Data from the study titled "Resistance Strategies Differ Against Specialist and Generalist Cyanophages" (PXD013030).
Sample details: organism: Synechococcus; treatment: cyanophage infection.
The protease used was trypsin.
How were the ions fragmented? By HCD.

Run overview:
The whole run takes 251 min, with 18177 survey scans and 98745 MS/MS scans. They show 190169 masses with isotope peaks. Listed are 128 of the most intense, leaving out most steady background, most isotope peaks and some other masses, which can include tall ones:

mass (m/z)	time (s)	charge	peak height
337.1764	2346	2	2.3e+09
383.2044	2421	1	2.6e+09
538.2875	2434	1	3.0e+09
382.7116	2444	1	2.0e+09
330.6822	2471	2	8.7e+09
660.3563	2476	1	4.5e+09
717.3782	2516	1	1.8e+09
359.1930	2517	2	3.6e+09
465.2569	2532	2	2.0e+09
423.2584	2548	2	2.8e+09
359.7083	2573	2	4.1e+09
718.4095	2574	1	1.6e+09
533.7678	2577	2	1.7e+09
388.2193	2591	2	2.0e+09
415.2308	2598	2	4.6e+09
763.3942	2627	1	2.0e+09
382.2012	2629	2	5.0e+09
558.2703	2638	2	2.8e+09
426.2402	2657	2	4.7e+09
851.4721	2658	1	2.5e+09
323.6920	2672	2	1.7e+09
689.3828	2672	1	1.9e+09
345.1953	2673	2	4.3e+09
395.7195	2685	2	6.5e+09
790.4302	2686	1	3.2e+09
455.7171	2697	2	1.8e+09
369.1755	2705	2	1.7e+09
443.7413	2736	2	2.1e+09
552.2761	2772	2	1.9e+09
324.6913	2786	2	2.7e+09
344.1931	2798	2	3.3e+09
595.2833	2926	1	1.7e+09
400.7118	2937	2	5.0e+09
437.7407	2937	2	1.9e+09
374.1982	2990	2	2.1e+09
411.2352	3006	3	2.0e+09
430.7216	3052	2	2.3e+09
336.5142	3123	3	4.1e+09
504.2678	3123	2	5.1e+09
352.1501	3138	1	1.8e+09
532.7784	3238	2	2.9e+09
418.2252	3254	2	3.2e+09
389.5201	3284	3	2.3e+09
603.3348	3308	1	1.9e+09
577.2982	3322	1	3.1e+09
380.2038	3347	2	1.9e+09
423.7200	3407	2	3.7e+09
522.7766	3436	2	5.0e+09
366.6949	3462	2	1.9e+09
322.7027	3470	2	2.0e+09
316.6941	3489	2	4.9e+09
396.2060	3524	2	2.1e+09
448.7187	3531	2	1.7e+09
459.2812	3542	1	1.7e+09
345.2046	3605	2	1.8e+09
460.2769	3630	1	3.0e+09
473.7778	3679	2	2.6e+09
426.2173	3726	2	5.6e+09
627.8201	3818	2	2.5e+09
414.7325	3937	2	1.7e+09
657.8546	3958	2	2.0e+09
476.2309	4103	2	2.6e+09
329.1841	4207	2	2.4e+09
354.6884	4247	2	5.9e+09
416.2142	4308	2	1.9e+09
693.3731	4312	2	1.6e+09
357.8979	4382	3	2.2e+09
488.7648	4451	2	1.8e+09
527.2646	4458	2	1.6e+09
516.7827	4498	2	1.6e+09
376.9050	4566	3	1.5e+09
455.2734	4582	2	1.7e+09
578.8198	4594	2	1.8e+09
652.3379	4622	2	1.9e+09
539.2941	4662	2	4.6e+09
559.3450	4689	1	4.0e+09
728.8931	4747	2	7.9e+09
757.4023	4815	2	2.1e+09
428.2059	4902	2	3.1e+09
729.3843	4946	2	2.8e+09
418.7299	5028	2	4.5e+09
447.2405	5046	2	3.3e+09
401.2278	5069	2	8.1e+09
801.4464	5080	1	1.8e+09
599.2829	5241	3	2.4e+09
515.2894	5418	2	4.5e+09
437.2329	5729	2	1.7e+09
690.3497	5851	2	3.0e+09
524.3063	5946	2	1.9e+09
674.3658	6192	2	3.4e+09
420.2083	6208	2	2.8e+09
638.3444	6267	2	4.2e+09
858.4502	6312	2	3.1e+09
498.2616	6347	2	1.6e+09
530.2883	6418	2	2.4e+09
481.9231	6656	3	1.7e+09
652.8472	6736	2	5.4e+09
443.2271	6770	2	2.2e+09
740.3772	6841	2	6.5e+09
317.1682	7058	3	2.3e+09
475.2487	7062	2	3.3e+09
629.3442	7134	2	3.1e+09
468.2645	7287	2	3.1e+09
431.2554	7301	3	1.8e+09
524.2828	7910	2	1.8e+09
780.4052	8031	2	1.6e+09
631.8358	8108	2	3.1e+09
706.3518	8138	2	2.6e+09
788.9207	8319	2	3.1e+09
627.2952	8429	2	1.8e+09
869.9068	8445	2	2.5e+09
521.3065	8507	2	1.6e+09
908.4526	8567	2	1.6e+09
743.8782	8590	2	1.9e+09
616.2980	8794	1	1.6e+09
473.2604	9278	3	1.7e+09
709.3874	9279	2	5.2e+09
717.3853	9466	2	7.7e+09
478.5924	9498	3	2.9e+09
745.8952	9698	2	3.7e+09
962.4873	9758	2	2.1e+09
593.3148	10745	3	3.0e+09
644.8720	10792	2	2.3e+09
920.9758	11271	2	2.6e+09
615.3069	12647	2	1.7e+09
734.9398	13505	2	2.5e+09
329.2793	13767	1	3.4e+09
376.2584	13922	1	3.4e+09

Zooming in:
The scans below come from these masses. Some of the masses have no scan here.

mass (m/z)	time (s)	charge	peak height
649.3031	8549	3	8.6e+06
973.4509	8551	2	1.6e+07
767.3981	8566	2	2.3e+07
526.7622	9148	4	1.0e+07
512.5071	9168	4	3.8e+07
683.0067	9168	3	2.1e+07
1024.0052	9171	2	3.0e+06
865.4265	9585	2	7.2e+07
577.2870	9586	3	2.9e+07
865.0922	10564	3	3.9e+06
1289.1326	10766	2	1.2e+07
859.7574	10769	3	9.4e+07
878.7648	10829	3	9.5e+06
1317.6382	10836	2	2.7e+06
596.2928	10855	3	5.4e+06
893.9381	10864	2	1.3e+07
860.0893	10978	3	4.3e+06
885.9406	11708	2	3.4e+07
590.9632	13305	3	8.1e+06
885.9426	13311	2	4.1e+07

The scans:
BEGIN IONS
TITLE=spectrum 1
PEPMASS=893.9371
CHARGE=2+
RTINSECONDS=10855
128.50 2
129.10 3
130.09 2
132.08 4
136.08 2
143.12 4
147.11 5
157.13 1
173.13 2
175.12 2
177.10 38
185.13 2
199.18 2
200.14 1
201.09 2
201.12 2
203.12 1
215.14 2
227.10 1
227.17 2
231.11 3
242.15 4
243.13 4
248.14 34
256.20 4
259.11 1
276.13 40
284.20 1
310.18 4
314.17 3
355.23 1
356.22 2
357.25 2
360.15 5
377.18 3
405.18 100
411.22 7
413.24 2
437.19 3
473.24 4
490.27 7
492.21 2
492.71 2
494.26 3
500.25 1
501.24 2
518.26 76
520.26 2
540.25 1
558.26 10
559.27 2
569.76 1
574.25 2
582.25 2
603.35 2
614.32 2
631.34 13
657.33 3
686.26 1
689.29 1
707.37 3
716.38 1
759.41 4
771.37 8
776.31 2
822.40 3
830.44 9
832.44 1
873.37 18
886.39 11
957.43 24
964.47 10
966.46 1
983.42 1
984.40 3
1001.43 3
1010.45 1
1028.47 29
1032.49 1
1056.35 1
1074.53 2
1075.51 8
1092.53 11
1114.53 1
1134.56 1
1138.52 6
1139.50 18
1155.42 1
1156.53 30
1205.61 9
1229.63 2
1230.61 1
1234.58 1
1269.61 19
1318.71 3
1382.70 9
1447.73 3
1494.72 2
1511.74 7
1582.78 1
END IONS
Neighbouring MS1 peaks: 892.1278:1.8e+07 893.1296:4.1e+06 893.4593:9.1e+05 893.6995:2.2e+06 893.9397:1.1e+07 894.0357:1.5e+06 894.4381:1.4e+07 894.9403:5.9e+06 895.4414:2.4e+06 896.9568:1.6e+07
Labelled peaks: 147.11 is y1, 310.18 is y2, 411.22 is y3, 558.26 is y4, 657.33 is y5, 771.37 is y6, 886.39 is y7, 957.43 is y8, 1028.47 is y9, 1156.53 is y10, 1269.61 is y11, 1382.70 is y12, 1511.74 is y13, 1582.78 is y14, 276.13 is b2, 405.18 is b3, 518.26 is b4, 631.34 is b5, 759.41 is b6, 830.44 is b7, 129.10 is y1-H2O, 130.09 is y1-NH3, 494.26 is y4-CH4SO, 540.25 is y4-H2O, 707.37 is y6-CH4SO, 822.40 is y7-CH4SO, 964.47 is y9-CH4SO, 1092.53 is y10-CH4SO, 1138.52 is y10-H2O, 1139.50 is y10-NH3, 569.76 is y10-H2O^2, 1205.61 is y11-CH4SO, 1318.71 is y12-CH4SO, 1447.73 is y13-CH4SO, 1494.72 is y13-NH3, 500.25 is b4-H2O, 177.10 is a1, 248.14 is a2, 377.18 is a3, 490.27 is a4, 603.35 is a5, 199.18 is int LI-CO, 201.09 is int AE, 215.14 is int EL-CO, 227.17 is int LI, 242.15 is int IQ, 243.13 is int EL, 314.17 is int AEL, 355.23 is int LIQ, 356.22 is int ELI, 136.08 is Imm-Y
Proposed sequence: [Carbamidomethyl]-FAELIQAADNVM[Oxidation]TYK - likely

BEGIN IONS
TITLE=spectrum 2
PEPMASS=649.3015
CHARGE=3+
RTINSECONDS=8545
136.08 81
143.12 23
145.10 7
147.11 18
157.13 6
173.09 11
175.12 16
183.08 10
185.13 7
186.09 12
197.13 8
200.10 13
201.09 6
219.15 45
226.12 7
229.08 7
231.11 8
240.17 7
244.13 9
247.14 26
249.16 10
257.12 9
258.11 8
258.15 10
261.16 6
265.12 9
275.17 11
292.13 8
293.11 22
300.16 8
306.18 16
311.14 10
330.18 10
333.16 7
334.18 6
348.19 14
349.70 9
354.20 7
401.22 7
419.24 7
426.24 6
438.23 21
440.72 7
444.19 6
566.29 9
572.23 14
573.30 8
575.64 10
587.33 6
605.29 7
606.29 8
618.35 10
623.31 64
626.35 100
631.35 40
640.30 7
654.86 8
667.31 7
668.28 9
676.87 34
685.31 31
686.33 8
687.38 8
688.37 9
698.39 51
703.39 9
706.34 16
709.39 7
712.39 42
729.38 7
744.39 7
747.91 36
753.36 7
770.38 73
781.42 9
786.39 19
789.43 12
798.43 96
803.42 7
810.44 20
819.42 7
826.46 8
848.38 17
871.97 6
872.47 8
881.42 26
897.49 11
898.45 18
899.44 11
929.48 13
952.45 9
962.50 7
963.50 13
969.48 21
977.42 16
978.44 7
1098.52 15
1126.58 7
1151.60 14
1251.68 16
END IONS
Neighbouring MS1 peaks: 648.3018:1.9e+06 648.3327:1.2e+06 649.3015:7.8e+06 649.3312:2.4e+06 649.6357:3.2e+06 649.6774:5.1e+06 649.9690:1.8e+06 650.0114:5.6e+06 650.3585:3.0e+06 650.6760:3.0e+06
Labelled peaks: 147.11 is y1, 275.17 is y2, 438.23 is y3, 566.29 is y4, 623.31 is y5, 770.38 is y6, 898.45 is y7, 969.48 is y8, 1098.52 is y9, 257.12 is b3, 572.23 is b6, 685.31 is b7, 848.38 is b8, 977.42 is b9, 258.15 is y2-NH3, 606.29 is y5-NH3, 881.42 is y7-NH3, 952.45 is y8-NH3, 667.31 is b7-H2O, 300.16 is int DAL, 333.16 is int QFG, 348.19 is int ALY, 136.08 is Imm-Y
Proposed sequence: AGQEDALYEAQFGQYQK - near certain

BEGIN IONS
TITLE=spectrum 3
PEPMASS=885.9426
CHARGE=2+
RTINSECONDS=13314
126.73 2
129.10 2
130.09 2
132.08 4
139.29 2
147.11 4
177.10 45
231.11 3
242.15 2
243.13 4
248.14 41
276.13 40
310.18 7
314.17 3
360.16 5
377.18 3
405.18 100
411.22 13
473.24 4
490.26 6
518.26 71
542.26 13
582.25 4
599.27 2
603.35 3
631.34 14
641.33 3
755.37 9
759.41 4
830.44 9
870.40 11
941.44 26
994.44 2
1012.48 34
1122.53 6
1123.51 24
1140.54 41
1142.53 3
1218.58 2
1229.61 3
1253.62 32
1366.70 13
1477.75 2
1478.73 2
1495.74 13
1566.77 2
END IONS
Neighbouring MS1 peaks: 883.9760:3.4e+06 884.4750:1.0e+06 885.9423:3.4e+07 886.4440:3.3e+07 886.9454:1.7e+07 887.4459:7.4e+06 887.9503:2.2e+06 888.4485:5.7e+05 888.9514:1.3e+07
Labelled peaks: 147.11 is y1, 310.18 is y2, 411.22 is y3, 542.26 is y4, 641.33 is y5, 755.37 is y6, 870.40 is y7, 941.44 is y8, 1012.48 is y9, 1140.54 is y10, 1253.62 is y11, 1366.70 is y12, 1495.74 is y13, 1566.77 is y14, 276.13 is b2, 405.18 is b3, 518.26 is b4, 631.34 is b5, 759.41 is b6, 830.44 is b7, 1229.61 is b11, 129.10 is y1-H2O, 130.09 is y1-NH3, 1122.53 is y10-H2O, 1123.51 is y10-NH3, 1477.75 is y13-H2O, 177.10 is a1, 248.14 is a2, 377.18 is a3, 490.26 is a4, 603.35 is a5, 242.15 is int IQ, 243.13 is int EL, 314.17 is int AEL
Proposed sequence: [Carbamidomethyl]-FAELIQAADNVMTYK - very likely

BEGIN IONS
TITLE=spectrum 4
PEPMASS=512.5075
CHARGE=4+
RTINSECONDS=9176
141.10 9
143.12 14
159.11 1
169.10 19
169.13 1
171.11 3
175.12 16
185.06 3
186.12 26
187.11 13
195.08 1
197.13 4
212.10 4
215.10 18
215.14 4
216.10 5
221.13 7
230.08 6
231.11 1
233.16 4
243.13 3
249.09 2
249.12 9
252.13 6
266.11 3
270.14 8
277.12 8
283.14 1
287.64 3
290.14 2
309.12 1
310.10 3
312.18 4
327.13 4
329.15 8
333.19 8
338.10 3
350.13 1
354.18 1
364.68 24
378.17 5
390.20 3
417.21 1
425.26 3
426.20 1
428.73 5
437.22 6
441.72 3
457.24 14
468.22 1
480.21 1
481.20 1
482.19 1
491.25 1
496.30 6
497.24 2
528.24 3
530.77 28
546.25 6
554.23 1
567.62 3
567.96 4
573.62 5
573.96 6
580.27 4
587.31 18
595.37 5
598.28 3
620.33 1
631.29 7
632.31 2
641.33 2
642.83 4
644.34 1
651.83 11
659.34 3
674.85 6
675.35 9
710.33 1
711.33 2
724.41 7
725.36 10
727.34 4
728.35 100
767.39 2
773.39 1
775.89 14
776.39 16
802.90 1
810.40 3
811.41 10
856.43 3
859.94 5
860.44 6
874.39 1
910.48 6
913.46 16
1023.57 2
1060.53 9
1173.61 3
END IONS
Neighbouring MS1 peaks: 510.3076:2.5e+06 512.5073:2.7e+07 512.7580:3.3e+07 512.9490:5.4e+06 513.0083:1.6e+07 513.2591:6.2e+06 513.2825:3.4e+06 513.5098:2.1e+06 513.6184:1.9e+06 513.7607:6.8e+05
Labelled peaks: 175.12 is y1, 290.14 is y2, 437.22 is y3, 287.64 is y4^2, 631.29 is y5, 728.35 is y6, 364.68 is y6^2, 428.73 is y7^2, 913.46 is y8, 457.24 is y8^2, 1060.53 is y9, 530.77 is y9^2, 354.18 is y9^3, 1173.61 is y10, 587.31 is y10^2, 651.83 is y11^2, 725.36 is y12^2, 775.89 is y13^2, 811.41 is y14^2, 859.94 is y15^2, 573.62 is y15^3, 215.10 is b2, 329.15 is b3, 426.20 is b4, 497.24 is b5, 598.28 is b6, 874.39 is b8, 710.33 is y6-H2O, 642.83 is y11-H2O^2, 802.90 is y14-NH3^2, 480.21 is b5-NH3, 580.27 is b6-H2O, 727.34 is b7-H2O, 187.11 is a2, 141.10 is int PA-CO, 169.10 is int PA, 186.12 is int GK, 212.10 is int NP, 215.14 is int EL-CO, 221.13 is int TF-CO, 230.08 is int DN, 231.11 is int TF-H2O, 243.13 is int EL, 249.12 is int TF, 252.13 is int PAT-H2O, 270.14 is int PAT, 277.12 is int FE, 283.14 is int NPA, 327.13 is int DNP, 333.19 is int FGK, 378.17 is int TFE, 390.20 is int FEL, 417.21 is int PATF, 491.25 is int TFEL, 546.25 is int PATFE, 554.23 is int PGHFD, 659.34 is int PATFEL, 573.96 is y15^3 M+1, 776.39 is y13^2 M+1, 860.44 is y15^2 M+1
Proposed sequence: VDNPATFELFGKPGHFDR - near certain

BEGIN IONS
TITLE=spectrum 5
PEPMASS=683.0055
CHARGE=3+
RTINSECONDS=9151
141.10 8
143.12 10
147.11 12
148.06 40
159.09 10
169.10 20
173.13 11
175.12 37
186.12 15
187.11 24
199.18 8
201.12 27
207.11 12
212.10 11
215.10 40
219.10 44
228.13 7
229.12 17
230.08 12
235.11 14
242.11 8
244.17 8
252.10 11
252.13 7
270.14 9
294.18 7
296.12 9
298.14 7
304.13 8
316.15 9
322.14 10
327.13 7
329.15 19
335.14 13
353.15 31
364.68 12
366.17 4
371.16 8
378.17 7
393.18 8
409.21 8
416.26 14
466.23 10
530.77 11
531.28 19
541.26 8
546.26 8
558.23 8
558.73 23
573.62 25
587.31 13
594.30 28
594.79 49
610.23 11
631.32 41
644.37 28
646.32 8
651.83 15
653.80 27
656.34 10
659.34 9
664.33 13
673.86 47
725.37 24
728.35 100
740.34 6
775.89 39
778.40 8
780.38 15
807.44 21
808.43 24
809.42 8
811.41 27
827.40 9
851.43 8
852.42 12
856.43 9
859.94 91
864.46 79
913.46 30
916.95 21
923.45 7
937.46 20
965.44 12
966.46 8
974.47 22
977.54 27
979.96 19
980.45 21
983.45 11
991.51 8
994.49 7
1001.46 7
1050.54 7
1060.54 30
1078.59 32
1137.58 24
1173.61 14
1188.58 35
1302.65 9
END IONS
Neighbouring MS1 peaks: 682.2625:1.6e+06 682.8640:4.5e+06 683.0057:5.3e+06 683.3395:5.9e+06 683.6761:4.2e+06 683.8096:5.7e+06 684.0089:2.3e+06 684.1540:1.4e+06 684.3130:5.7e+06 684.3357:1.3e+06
The same neutral mass as scan 4, at another charge and at about the same time. Recurring here: that scan's y10, y10^2, y11^2, y12^2, y13^2, y14^2, y15^2 and y15^3.
Labelled peaks: 175.12 is y1, 316.15 is y5^2, 728.35 is y6, 364.68 is y6^2, 856.43 is y7, 913.46 is y8, 1060.54 is y9, 530.77 is y9^2, 1173.61 is y10, 587.31 is y10^2, 1302.65 is y11, 651.83 is y11^2, 725.37 is y12^2, 775.89 is y13^2, 811.41 is y14^2, 859.94 is y15^2, 573.62 is y15^3, 916.95 is y16^2, 974.47 is y17^2, 215.10 is b2, 329.15 is b3, 851.43 is y15-NH3^2, 187.11 is a2, 252.13 is int PAT-H2O, 270.14 is int PAT, 327.13 is int DNP, 378.17 is int TFE, 546.26 is int PATFE, 659.34 is int PATFEL
Proposed sequence: VDNPATFELFGKPGHFDR - near certain

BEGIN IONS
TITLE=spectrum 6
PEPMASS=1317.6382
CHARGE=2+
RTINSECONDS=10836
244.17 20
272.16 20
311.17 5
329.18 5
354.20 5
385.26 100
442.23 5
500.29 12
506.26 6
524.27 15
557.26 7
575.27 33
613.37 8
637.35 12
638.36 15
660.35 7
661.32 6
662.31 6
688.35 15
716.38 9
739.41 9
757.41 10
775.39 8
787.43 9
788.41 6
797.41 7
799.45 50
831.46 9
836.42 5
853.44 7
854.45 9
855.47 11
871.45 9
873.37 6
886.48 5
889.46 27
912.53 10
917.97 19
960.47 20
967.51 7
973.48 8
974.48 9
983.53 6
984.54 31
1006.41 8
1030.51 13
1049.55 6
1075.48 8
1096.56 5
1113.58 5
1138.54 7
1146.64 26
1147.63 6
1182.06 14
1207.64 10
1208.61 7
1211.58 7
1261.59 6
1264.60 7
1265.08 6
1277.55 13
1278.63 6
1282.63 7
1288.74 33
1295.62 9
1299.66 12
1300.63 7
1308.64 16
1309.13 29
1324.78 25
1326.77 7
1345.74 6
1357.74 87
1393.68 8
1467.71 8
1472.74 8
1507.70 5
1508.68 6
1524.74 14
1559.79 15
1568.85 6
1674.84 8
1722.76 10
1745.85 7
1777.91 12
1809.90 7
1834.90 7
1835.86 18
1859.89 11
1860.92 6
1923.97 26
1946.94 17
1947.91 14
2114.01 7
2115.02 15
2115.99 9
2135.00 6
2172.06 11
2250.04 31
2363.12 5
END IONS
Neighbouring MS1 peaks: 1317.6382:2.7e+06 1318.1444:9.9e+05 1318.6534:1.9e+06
Labelled peaks: 385.26 is y3, 500.29 is y4, 613.37 is y5, 799.45 is y6, 912.53 is y7, 1146.64 is y9, 1357.74 is y11, 1472.74 is y12, 1559.79 is y13, 1674.84 is y14, 1745.85 is y15, 1859.89 is y16, 1946.94 is y17, 1030.51 is y18^2, 1138.54 is y20^2, 2363.12 is y21, 1182.06 is y21^2, 272.16 is b2, 575.27 is b5, 688.35 is b6, 775.39 is b7, 960.47 is b9, 1075.48 is b10, 1277.55 is b12, 1722.76 is b16, 1835.86 is b17, 2135.00 is b19, 2250.04 is b20, 442.23 is b4-H2O, 557.26 is b5-H2O, 244.17 is a2, 660.35 is a6, 1308.64 is precursor-H2O^2, 1309.13 is precursor-NH3^2
Proposed sequence: [Carbamidomethyl]-TISTDISNADSDPNPHIWLDPIR - toss-up

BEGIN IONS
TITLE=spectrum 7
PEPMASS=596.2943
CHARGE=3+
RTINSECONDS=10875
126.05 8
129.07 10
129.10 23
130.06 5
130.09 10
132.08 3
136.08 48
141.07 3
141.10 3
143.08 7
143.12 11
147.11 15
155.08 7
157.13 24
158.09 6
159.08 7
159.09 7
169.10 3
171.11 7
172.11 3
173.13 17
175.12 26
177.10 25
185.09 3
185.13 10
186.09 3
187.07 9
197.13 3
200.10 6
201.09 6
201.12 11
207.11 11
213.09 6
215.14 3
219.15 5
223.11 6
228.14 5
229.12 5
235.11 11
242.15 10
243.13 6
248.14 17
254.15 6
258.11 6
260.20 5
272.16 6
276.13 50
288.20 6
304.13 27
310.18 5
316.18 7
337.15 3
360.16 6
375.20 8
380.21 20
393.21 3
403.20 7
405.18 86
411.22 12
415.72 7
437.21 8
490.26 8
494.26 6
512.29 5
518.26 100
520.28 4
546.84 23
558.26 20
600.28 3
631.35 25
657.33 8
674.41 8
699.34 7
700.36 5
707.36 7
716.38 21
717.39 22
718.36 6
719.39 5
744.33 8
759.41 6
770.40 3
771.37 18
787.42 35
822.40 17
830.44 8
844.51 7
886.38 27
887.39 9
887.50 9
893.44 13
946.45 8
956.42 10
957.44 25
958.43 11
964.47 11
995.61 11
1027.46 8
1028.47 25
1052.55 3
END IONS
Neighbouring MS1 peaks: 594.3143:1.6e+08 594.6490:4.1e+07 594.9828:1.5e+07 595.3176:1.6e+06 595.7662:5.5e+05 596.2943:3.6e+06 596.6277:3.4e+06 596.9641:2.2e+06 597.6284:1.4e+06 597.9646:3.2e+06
Against scan 3, this peptide measures about 15.99 Da heavier. The peaks in common include scan 3's b3, b4, b5, b6, b7, y1, y2 and y3. Moved by the same mass: that scan's y4 to 558.26, y5 to 657.33, y6 to 771.37, y8 to 957.44, y9 to 1028.47.
Labelled peaks: 147.11 is y1, 310.18 is y2, 411.22 is y3, 558.26 is y4, 657.33 is y5, 771.37 is y6, 957.44 is y8, 1028.47 is y9, 276.13 is b2, 405.18 is b3, 518.26 is b4, 631.35 is b5, 759.41 is b6, 830.44 is b7, 129.10 is y1-H2O, 130.09 is y1-NH3, 393.21 is y3-H2O, 494.26 is y4-CH4SO, 822.40 is y7-CH4SO, 893.44 is y8-CH4SO, 964.47 is y9-CH4SO, 177.10 is a1, 248.14 is a2, 490.26 is a4, 143.08 is int AA, 159.08 is int AD-CO, 172.11 is int QA-CO, 187.07 is int AD, 200.10 is int QA, 201.09 is int AE, 215.14 is int EL-CO, 242.15 is int IQ, 243.13 is int EL, 258.11 is int AAD, 136.08 is Imm-Y
Proposed sequence: [Carbamidomethyl]-FAELIQAADNVM[Oxidation]TYK - likely

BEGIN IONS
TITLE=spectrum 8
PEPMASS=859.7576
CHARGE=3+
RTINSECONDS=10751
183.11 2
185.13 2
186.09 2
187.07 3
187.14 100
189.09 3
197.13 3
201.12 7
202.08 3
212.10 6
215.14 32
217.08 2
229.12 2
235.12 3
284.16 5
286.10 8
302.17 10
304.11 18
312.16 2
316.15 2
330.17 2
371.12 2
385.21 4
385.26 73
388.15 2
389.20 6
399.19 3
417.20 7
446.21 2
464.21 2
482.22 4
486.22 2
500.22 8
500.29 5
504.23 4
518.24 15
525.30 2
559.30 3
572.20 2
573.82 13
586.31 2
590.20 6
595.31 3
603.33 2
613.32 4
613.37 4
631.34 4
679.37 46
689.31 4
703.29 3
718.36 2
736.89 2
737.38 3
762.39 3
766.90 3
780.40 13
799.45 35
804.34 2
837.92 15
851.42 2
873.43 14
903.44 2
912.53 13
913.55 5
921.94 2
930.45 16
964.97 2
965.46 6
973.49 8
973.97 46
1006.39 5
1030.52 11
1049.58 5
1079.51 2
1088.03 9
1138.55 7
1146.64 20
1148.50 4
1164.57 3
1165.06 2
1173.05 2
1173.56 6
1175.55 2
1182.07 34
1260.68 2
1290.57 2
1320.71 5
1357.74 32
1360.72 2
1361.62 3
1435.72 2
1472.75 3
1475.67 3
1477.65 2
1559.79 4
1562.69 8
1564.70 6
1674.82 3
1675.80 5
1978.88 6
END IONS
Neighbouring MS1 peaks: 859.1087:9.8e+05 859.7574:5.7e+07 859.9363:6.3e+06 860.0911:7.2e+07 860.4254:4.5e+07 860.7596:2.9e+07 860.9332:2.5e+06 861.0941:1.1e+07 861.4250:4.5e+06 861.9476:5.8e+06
Labelled peaks: 385.26 is y3, 613.37 is y5, 799.45 is y6, 912.53 is y7, 1049.58 is y8, 525.30 is y8^2, 1146.64 is y9, 573.82 is y9^2, 1260.68 is y10, 1357.74 is y11, 679.37 is y11^2, 736.89 is y12^2, 1559.79 is y13, 780.40 is y13^2, 1674.82 is y14, 837.92 is y14^2, 873.43 is y15^2, 930.45 is y16^2, 973.97 is y17^2, 1030.52 is y18^2, 1088.03 is y19^2, 1138.55 is y20^2, 1182.07 is y21^2, 215.14 is b2, 302.17 is b3, 518.24 is b5, 718.36 is b7, 903.44 is b9, 921.94 is y16-NH3^2, 964.97 is y17-H2O^2, 965.46 is y17-NH3^2, 1079.51 is y19-NH3^2, 1173.05 is y21-H2O^2, 1173.56 is y21-NH3^2, 197.13 is b2-H2O, 284.16 is b3-H2O, 385.21 is b4-H2O, 613.32 is b6-H2O, 187.14 is a2, 183.11 is int IS-H2O, 186.09 is int NA, 187.07 is int AD, 189.09 is int ST, 201.12 is int IS, 202.08 is int SN, 212.10 is int PN, 217.08 is int TD, 229.12 is int DI, 235.12 is int PH, 286.10 is int STD-H2O, 304.11 is int STD, 312.16 is int TDI-H2O, 316.15 is int DIS, 330.17 is int TDI, 388.15 is int SNAD, 417.20 is int ISTD, 446.21 is int PNPH, 559.30 is int PNPHI, 762.39 is int PHIWLD, 737.38 is y12^2 M+1
Proposed sequence: TISTDISNADSDPNPHIWLDPIR - near certain

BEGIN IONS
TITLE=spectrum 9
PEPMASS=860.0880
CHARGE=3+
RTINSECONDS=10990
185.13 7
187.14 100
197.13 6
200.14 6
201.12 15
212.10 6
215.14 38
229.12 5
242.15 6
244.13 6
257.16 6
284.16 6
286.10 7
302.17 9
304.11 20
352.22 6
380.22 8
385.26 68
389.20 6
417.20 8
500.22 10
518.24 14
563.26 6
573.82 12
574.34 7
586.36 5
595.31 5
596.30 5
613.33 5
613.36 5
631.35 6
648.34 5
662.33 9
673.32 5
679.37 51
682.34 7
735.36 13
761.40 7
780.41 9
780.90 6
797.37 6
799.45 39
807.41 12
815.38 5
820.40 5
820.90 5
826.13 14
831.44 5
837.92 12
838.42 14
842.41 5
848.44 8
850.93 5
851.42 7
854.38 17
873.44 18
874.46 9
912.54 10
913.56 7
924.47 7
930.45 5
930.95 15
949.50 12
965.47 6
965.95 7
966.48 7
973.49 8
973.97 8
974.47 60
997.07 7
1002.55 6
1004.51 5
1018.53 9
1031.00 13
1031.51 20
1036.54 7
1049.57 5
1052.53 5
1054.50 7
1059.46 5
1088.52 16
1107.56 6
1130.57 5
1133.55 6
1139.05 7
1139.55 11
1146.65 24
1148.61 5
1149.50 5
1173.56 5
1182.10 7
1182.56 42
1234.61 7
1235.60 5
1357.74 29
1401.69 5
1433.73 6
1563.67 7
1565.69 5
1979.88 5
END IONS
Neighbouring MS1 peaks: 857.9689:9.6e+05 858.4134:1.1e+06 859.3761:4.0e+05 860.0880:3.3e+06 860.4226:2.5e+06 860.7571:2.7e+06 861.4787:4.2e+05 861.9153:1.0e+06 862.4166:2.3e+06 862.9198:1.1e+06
Against scan 8, the neutral mass is about 0.99 Da heavier. Recurring here: that scan's y7, y9, y9^2, y11, y11^2, y13^2, y14^2 and y15^2. Shifted by that mass, divided by the ion's charge: scan 8's y16^2 to 930.95, y17^2 to 974.47, y18^2 to 1031.00, y19^2 to 1088.52, y20^2 to 1139.05.
Labelled peaks: 385.26 is y3, 613.36 is y5, 799.45 is y6, 912.54 is y7, 1146.65 is y9, 573.82 is y9^2, 1357.74 is y11, 679.37 is y11^2, 780.41 is y13^2, 837.92 is y14^2, 873.44 is y15^2, 930.95 is y16^2, 974.47 is y17^2, 1031.00 is y18^2, 1088.52 is y19^2, 1139.05 is y20^2, 1182.56 is y21^2, 215.14 is b2, 302.17 is b3, 518.24 is b5, 965.47 is y17-H2O^2, 965.95 is y17-NH3^2, 1173.56 is y21-H2O^2, 197.13 is b2-H2O, 284.16 is b3-H2O, 613.33 is b6-H2O, 815.38 is b8-H2O, 187.14 is a2, 201.12 is int IS, 212.10 is int PN, 229.12 is int DI, 286.10 is int STD-H2O, 304.11 is int STD, 417.20 is int ISTD, 838.42 is y14^2 M+1, 1031.51 is y18^2 M+1, 1139.55 is y20^2 M+1
Proposed sequence: TISTDISN[Deamidated]ADSDPNPHIWLDPIR - near certain

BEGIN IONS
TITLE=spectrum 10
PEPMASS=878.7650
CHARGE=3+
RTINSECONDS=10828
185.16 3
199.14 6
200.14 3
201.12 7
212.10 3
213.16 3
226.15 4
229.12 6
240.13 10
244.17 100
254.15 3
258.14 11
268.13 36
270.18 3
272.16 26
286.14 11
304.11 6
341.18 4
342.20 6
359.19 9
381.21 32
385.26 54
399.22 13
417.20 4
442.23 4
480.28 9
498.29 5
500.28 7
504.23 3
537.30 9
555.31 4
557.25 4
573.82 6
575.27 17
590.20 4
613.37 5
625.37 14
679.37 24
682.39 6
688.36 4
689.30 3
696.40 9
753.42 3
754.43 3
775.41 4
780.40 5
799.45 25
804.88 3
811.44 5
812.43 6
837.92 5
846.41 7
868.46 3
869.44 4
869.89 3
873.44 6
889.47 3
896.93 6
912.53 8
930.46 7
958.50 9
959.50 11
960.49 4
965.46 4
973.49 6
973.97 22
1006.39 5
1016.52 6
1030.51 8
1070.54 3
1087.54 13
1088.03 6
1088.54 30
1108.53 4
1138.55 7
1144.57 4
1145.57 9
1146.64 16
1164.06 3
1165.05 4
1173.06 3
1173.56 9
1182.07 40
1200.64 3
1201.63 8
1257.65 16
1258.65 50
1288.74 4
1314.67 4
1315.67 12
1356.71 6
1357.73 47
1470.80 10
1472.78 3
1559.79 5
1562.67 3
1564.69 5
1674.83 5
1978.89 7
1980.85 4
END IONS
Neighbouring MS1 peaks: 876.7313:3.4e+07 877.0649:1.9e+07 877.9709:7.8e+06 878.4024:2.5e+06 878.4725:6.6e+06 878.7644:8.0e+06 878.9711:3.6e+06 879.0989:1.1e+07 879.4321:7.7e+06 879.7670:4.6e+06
Compared with scan 8, the neutral mass is about 57.02 Da heavier. Recurring here: that scan's y14^2, y15^2, y16^2, y17^2, y18^2, y19^2, y20^2 and y21^2. Shifted by that mass: scan 8's b2 to 272.16, b3 to 359.19, b5 to 575.27.
Labelled peaks: 385.26 is y3, 500.28 is y4, 613.37 is y5, 799.45 is y6, 912.53 is y7, 1146.64 is y9, 573.82 is y9^2, 1357.73 is y11, 679.37 is y11^2, 1472.78 is y12, 1559.79 is y13, 780.40 is y13^2, 1674.83 is y14, 837.92 is y14^2, 873.44 is y15^2, 930.46 is y16^2, 973.97 is y17^2, 1030.51 is y18^2, 1088.03 is y19^2, 1138.55 is y20^2, 1182.07 is y21^2, 272.16 is b2, 359.19 is b3, 575.27 is b5, 688.36 is b6, 965.46 is y17-NH3^2, 1173.06 is y21-H2O^2, 1173.56 is y21-NH3^2, 254.15 is b2-H2O, 341.18 is b3-H2O, 442.23 is b4-H2O, 557.25 is b5-H2O, 1165.05 is b21-H2O^2, 244.17 is a2, 201.12 is int IS, 212.10 is int PN, 229.12 is int DI, 304.11 is int STD, 417.20 is int ISTD
Proposed sequence: [Carbamidomethyl]-TISTDISNADSDPNPHIWLDPIR - toss-up

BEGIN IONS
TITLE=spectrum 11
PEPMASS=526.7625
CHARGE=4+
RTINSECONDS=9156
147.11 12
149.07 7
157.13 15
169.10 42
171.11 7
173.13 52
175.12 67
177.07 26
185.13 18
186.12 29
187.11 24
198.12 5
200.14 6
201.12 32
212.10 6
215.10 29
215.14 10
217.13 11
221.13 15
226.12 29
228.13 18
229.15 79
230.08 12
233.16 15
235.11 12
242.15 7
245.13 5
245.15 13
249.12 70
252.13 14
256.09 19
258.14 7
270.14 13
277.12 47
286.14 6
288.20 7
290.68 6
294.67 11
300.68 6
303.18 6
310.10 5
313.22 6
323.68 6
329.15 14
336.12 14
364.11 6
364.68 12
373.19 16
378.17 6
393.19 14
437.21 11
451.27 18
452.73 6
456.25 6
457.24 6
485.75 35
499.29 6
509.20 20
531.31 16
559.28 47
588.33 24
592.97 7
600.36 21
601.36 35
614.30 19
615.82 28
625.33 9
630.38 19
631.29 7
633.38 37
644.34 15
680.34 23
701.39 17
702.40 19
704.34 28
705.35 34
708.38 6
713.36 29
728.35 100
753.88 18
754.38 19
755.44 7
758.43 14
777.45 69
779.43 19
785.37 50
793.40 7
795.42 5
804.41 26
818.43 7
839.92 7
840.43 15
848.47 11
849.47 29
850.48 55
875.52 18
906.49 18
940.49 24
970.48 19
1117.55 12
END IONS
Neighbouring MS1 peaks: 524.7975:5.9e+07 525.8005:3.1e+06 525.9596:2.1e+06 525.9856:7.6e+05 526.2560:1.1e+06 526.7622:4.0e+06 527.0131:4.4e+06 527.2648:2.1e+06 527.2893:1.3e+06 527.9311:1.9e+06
Labelled peaks: 175.12 is y1, 437.21 is y3, 631.29 is y5, 728.35 is y6, 364.68 is y6^2, 457.24 is y7^2, 970.48 is y8, 485.75 is y8^2, 1117.55 is y9, 559.28 is y9^2, 373.19 is y9^3, 615.82 is y10^2, 680.34 is y11^2, 753.88 is y12^2, 804.41 is y13^2, 839.92 is y14^2, 215.10 is b2, 329.15 is b3, 187.11 is a2, 252.13 is int PAT-H2O, 270.14 is int PAT, 378.17 is int TFE, 754.38 is y12^2 M+1
Proposed sequence: VDNPATFELFGK[Carbamidomethyl]PGHFDR - toss-up; VDNPATFELFGKPGH[Carbamidomethyl]FDR - long shot
The fragments leave the site open.

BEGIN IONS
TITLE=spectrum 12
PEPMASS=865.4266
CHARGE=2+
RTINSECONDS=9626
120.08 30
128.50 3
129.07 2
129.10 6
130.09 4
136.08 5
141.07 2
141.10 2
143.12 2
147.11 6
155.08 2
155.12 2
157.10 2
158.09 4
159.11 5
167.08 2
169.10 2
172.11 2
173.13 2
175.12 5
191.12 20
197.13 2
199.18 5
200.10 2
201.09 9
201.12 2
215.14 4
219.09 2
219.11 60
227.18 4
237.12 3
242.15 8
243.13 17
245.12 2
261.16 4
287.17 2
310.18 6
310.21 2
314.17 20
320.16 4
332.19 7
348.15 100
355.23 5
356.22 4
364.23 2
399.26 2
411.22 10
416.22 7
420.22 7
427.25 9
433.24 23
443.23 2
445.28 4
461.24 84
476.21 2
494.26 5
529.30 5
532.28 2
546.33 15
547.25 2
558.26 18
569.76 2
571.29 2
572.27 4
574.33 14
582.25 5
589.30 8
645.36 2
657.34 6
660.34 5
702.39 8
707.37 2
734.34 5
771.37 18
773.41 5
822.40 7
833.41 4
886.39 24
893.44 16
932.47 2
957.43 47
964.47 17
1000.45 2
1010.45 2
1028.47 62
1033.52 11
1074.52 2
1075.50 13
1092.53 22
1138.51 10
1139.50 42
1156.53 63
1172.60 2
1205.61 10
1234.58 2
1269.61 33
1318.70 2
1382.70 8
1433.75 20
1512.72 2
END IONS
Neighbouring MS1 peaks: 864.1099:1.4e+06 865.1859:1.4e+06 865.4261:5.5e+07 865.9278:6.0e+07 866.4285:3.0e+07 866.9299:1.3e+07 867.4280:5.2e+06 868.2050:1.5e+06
Compared with scan 3, the neutral mass is about 41.03 Da lighter. Recurring here: scan 3's y1, y2 and y3.
Labelled peaks: 147.11 is y1, 310.18 is y2, 411.22 is y3, 558.26 is y4, 771.37 is y6, 886.39 is y7, 957.43 is y8, 1028.47 is y9, 1156.53 is y10, 1269.61 is y11, 1382.70 is y12, 219.11 is b2, 348.15 is b3, 461.24 is b4, 574.33 is b5, 702.39 is b6, 773.41 is b7, 1172.60 is b11, 129.10 is y1-H2O, 130.09 is y1-NH3, 494.26 is y4-CH4SO, 707.37 is y6-CH4SO, 822.40 is y7-CH4SO, 893.44 is y8-CH4SO, 964.47 is y9-CH4SO, 1092.53 is y10-CH4SO, 1138.51 is y10-H2O, 1139.50 is y10-NH3, 569.76 is y10-H2O^2, 1205.61 is y11-CH4SO, 1318.70 is y12-CH4SO, 443.23 is b4-H2O, 191.12 is a2, 320.16 is a3, 433.24 is a4, 546.33 is a5, 172.11 is int QA-CO, 199.18 is int LI-CO, 200.10 is int QA, 201.09 is int AE, 215.14 is int EL-CO, 227.18 is int LI, 242.15 is int IQ, 243.13 is int EL, 314.17 is int AEL, 355.23 is int LIQ, 356.22 is int ELI, 427.25 is int AELI, 120.08 is Imm-F, 136.08 is Imm-Y
Proposed sequence: FAELIQAADNVM[Oxidation]TYK - near certain

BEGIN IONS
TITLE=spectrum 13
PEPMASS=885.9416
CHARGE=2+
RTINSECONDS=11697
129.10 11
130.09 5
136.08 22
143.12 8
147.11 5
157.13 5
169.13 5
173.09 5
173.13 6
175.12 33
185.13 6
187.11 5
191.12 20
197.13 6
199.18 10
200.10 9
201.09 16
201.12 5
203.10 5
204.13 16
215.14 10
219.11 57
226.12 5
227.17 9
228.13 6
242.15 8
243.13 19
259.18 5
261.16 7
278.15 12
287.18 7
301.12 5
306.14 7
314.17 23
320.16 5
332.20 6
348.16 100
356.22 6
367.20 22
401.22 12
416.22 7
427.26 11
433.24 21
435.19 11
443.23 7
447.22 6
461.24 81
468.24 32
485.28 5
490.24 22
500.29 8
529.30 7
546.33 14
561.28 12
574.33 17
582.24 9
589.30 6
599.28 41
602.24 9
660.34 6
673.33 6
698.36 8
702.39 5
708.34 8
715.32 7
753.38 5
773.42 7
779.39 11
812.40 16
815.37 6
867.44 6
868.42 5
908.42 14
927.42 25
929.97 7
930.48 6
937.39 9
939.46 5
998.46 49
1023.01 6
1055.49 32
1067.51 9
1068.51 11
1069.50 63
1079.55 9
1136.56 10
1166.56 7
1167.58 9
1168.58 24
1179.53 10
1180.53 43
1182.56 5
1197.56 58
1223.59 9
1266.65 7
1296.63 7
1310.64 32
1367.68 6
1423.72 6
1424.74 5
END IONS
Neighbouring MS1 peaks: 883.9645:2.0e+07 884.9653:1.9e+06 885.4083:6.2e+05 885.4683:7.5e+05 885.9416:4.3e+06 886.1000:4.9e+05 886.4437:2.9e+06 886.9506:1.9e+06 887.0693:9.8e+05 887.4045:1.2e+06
Labelled peaks: no assignments
Proposed sequence: unknown

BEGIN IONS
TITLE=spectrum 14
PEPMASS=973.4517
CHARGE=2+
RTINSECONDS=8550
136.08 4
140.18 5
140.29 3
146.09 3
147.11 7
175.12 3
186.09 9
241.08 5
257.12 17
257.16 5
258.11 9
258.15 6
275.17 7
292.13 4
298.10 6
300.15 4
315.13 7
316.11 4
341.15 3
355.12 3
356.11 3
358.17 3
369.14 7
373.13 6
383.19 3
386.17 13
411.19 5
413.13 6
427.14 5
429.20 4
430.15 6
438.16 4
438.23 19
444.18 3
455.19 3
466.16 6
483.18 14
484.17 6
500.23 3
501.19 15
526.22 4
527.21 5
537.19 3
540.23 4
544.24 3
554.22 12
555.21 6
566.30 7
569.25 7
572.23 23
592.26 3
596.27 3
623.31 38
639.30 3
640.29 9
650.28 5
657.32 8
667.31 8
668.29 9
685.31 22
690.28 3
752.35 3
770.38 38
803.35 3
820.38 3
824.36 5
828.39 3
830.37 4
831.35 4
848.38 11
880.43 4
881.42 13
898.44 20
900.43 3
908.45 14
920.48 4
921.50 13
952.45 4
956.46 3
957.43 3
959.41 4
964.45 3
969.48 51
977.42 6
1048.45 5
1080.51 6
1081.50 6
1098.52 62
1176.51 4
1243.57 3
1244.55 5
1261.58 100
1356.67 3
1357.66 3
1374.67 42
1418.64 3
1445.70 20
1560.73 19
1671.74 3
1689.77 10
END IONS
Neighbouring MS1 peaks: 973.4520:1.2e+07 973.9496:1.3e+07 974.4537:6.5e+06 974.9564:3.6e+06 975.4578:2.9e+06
Same neutral mass as scan 2, at another charge and at about the same time. Recurring here: scan 2's y2, y3, y4, y5, y6, y7, y8 and y9.
Labelled peaks: 147.11 is y1, 275.17 is y2, 438.23 is y3, 566.30 is y4, 623.31 is y5, 770.38 is y6, 898.44 is y7, 969.48 is y8, 1098.52 is y9, 1261.58 is y10, 1374.67 is y11, 1445.70 is y12, 1560.73 is y13, 1689.77 is y14, 257.12 is b3, 386.17 is b4, 501.19 is b5, 572.23 is b6, 685.31 is b7, 848.38 is b8, 977.42 is b9, 1048.45 is b10, 1176.51 is b11, 257.16 is y2-H2O, 258.15 is y2-NH3, 881.42 is y7-NH3, 952.45 is y8-NH3, 1080.51 is y9-H2O, 1081.50 is y9-NH3, 1243.57 is y10-H2O, 1244.55 is y10-NH3, 1356.67 is y11-H2O, 369.14 is b4-NH3, 483.18 is b5-H2O, 484.17 is b5-NH3, 554.22 is b6-H2O, 555.21 is b6-NH3, 667.31 is b7-H2O, 668.29 is b7-NH3, 830.37 is b8-H2O, 831.35 is b8-NH3, 959.41 is b9-H2O, 358.17 is a4, 544.24 is a6, 657.32 is a7, 820.38 is a8, 964.45 is precursor-H2O^2, 186.09 is int GQ, 258.11 is int QE, 292.13 is int QY, 298.10 is int EDA-H2O, 300.15 is int DAL, 315.13 is int GQE, 316.11 is int EDA, 355.12 is int QED-H2O, 373.13 is int QED, 429.20 is int EDAL, 430.15 is int GQED, 136.08 is Imm-Y, 1357.66 is y11-H2O M+1
Proposed sequence: AGQEDALYEAQFGQYQK - near certain

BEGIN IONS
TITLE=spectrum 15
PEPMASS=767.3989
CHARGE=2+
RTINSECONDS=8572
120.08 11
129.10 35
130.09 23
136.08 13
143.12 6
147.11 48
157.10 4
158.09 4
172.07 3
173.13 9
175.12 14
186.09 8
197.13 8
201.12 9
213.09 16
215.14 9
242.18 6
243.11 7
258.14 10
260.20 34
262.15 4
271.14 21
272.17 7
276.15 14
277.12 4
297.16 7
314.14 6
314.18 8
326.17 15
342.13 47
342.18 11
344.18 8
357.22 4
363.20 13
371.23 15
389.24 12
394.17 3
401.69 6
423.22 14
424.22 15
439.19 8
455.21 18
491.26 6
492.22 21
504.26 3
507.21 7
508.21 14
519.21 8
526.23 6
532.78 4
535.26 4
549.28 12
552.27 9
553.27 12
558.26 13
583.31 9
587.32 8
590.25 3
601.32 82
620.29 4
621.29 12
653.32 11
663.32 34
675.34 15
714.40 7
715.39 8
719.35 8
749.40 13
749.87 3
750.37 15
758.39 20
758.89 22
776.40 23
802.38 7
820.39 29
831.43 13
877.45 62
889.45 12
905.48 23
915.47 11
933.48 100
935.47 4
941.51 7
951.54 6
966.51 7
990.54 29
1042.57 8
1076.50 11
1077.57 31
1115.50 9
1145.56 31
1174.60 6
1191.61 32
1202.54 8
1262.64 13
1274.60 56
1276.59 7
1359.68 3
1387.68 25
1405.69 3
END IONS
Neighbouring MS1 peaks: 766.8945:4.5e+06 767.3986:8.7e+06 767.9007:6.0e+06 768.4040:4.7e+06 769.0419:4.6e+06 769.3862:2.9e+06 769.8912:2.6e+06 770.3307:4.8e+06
Labelled peaks: 147.11 is y1, 260.20 is y2, 389.24 is y3, 504.26 is y4, 601.32 is y5, 714.40 is y6, 1042.57 is y9, 492.22 is b3, 719.35 is b5, 820.39 is b6, 933.48 is b7, 1145.56 is b9, 1274.60 is b10, 1387.68 is b11, 129.10 is y1-H2O, 130.09 is y1-NH3, 242.18 is y2-H2O, 371.23 is y3-H2O, 583.31 is y5-H2O, 802.38 is b6-H2O, 401.69 is b6-H2O^2, 915.47 is b7-H2O, 905.48 is a7, 1359.68 is a11, 758.39 is precursor-H2O^2, 758.89 is precursor-NH3^2, 326.17 is int LPD, 342.13 is int PDE, 455.21 is int LPDE, 136.08 is Imm-Y
Proposed sequence: [Carbamidomethyl]-RYDLNTLPDELK - long shot; RYD[Carbamidomethyl]LNTLPDELK - long shot
The fragments leave the site open.

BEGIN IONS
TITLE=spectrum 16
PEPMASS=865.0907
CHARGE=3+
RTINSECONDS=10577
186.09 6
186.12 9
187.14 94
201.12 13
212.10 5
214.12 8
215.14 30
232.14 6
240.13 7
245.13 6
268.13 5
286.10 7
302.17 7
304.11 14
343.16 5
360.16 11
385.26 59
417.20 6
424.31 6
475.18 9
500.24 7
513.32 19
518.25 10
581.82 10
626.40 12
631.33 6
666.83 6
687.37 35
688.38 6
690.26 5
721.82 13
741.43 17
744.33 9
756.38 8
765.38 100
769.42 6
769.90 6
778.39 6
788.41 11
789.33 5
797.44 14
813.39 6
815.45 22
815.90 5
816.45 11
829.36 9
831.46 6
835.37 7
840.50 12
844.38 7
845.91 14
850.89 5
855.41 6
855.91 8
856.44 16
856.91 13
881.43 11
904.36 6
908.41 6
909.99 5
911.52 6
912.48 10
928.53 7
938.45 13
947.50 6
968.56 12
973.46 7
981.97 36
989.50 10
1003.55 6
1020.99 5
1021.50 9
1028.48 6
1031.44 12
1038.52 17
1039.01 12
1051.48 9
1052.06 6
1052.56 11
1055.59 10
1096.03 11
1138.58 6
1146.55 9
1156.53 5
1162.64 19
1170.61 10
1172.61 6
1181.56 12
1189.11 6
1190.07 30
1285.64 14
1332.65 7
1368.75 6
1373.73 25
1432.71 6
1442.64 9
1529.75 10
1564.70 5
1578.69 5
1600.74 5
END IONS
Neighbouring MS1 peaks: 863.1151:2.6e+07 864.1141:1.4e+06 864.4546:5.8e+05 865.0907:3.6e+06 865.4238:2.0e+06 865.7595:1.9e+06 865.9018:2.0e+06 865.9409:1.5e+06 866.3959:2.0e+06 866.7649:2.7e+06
Against scan 8, this peptide measures about 16.00 Da heavier. Recurring here: that scan's b2, b3, b5 and y3. Moved by the same mass, divided by the ion's charge: that scan's y7 to 928.53, y9 to 1162.64, y9^2 to 581.82, y11 to 1373.73, y11^2 to 687.37.
Labelled peaks: 385.26 is y3, 928.53 is y7, 1162.64 is y9, 581.82 is y9^2, 1373.73 is y11, 687.37 is y11^2, 788.41 is y13^2, 845.91 is y14^2, 881.43 is y15^2, 938.45 is y16^2, 981.97 is y17^2, 1038.52 is y18^2, 1096.03 is y19^2, 1146.55 is y20^2, 1190.07 is y21^2, 215.14 is b2, 302.17 is b3, 518.25 is b5, 631.33 is b6, 797.44 is y6-H2O, 973.46 is y17-NH3^2, 1181.56 is y21-NH3^2, 500.24 is b5-H2O, 187.14 is a2, 186.09 is int NA, 201.12 is int IS, 212.10 is int PN, 286.10 is int STD-H2O, 304.11 is int STD, 417.20 is int ISTD, 778.39 is int PHIW[Oxidation]LD
Proposed sequence: TISTDISNADSDPNPHIW[Oxidation]LDPIR - likely

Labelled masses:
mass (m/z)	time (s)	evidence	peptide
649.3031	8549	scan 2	AGQEDALYEAQFGQYQK
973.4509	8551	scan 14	AGQEDALYEAQFGQYQK
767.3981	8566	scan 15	[Carbamidomethyl]-RYDLNTLPDELK (only a guess)
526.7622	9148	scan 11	VDNPATFELFGK[Carbamidomethyl]PGHFDR (only a guess)
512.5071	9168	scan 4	VDNPATFELFGKPGHFDR
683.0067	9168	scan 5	VDNPATFELFGKPGHFDR
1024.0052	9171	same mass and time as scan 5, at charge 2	VDNPATFELFGKPGHFDR
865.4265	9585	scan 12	FAELIQAADNVM[Oxidation]TYK
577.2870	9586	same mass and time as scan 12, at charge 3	FAELIQAADNVM[Oxidation]TYK
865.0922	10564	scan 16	TISTDISNADSDPNPHIW[Oxidation]LDPIR (uncertain)
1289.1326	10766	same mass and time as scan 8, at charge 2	TISTDISNADSDPNPHIWLDPIR
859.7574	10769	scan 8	TISTDISNADSDPNPHIWLDPIR
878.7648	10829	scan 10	[Carbamidomethyl]-TISTDISNADSDPNPHIWLDPIR (uncertain)
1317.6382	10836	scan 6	[Carbamidomethyl]-TISTDISNADSDPNPHIWLDPIR (uncertain)
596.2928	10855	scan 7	[Carbamidomethyl]-FAELIQAADNVM[Oxidation]TYK (uncertain)
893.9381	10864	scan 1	[Carbamidomethyl]-FAELIQAADNVM[Oxidation]TYK (uncertain)
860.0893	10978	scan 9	TISTDISN[Deamidated]ADSDPNPHIWLDPIR
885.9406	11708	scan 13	unknown
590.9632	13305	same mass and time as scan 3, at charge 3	[Carbamidomethyl]-FAELIQAADNVMTYK
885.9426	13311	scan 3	[Carbamidomethyl]-FAELIQAADNVMTYK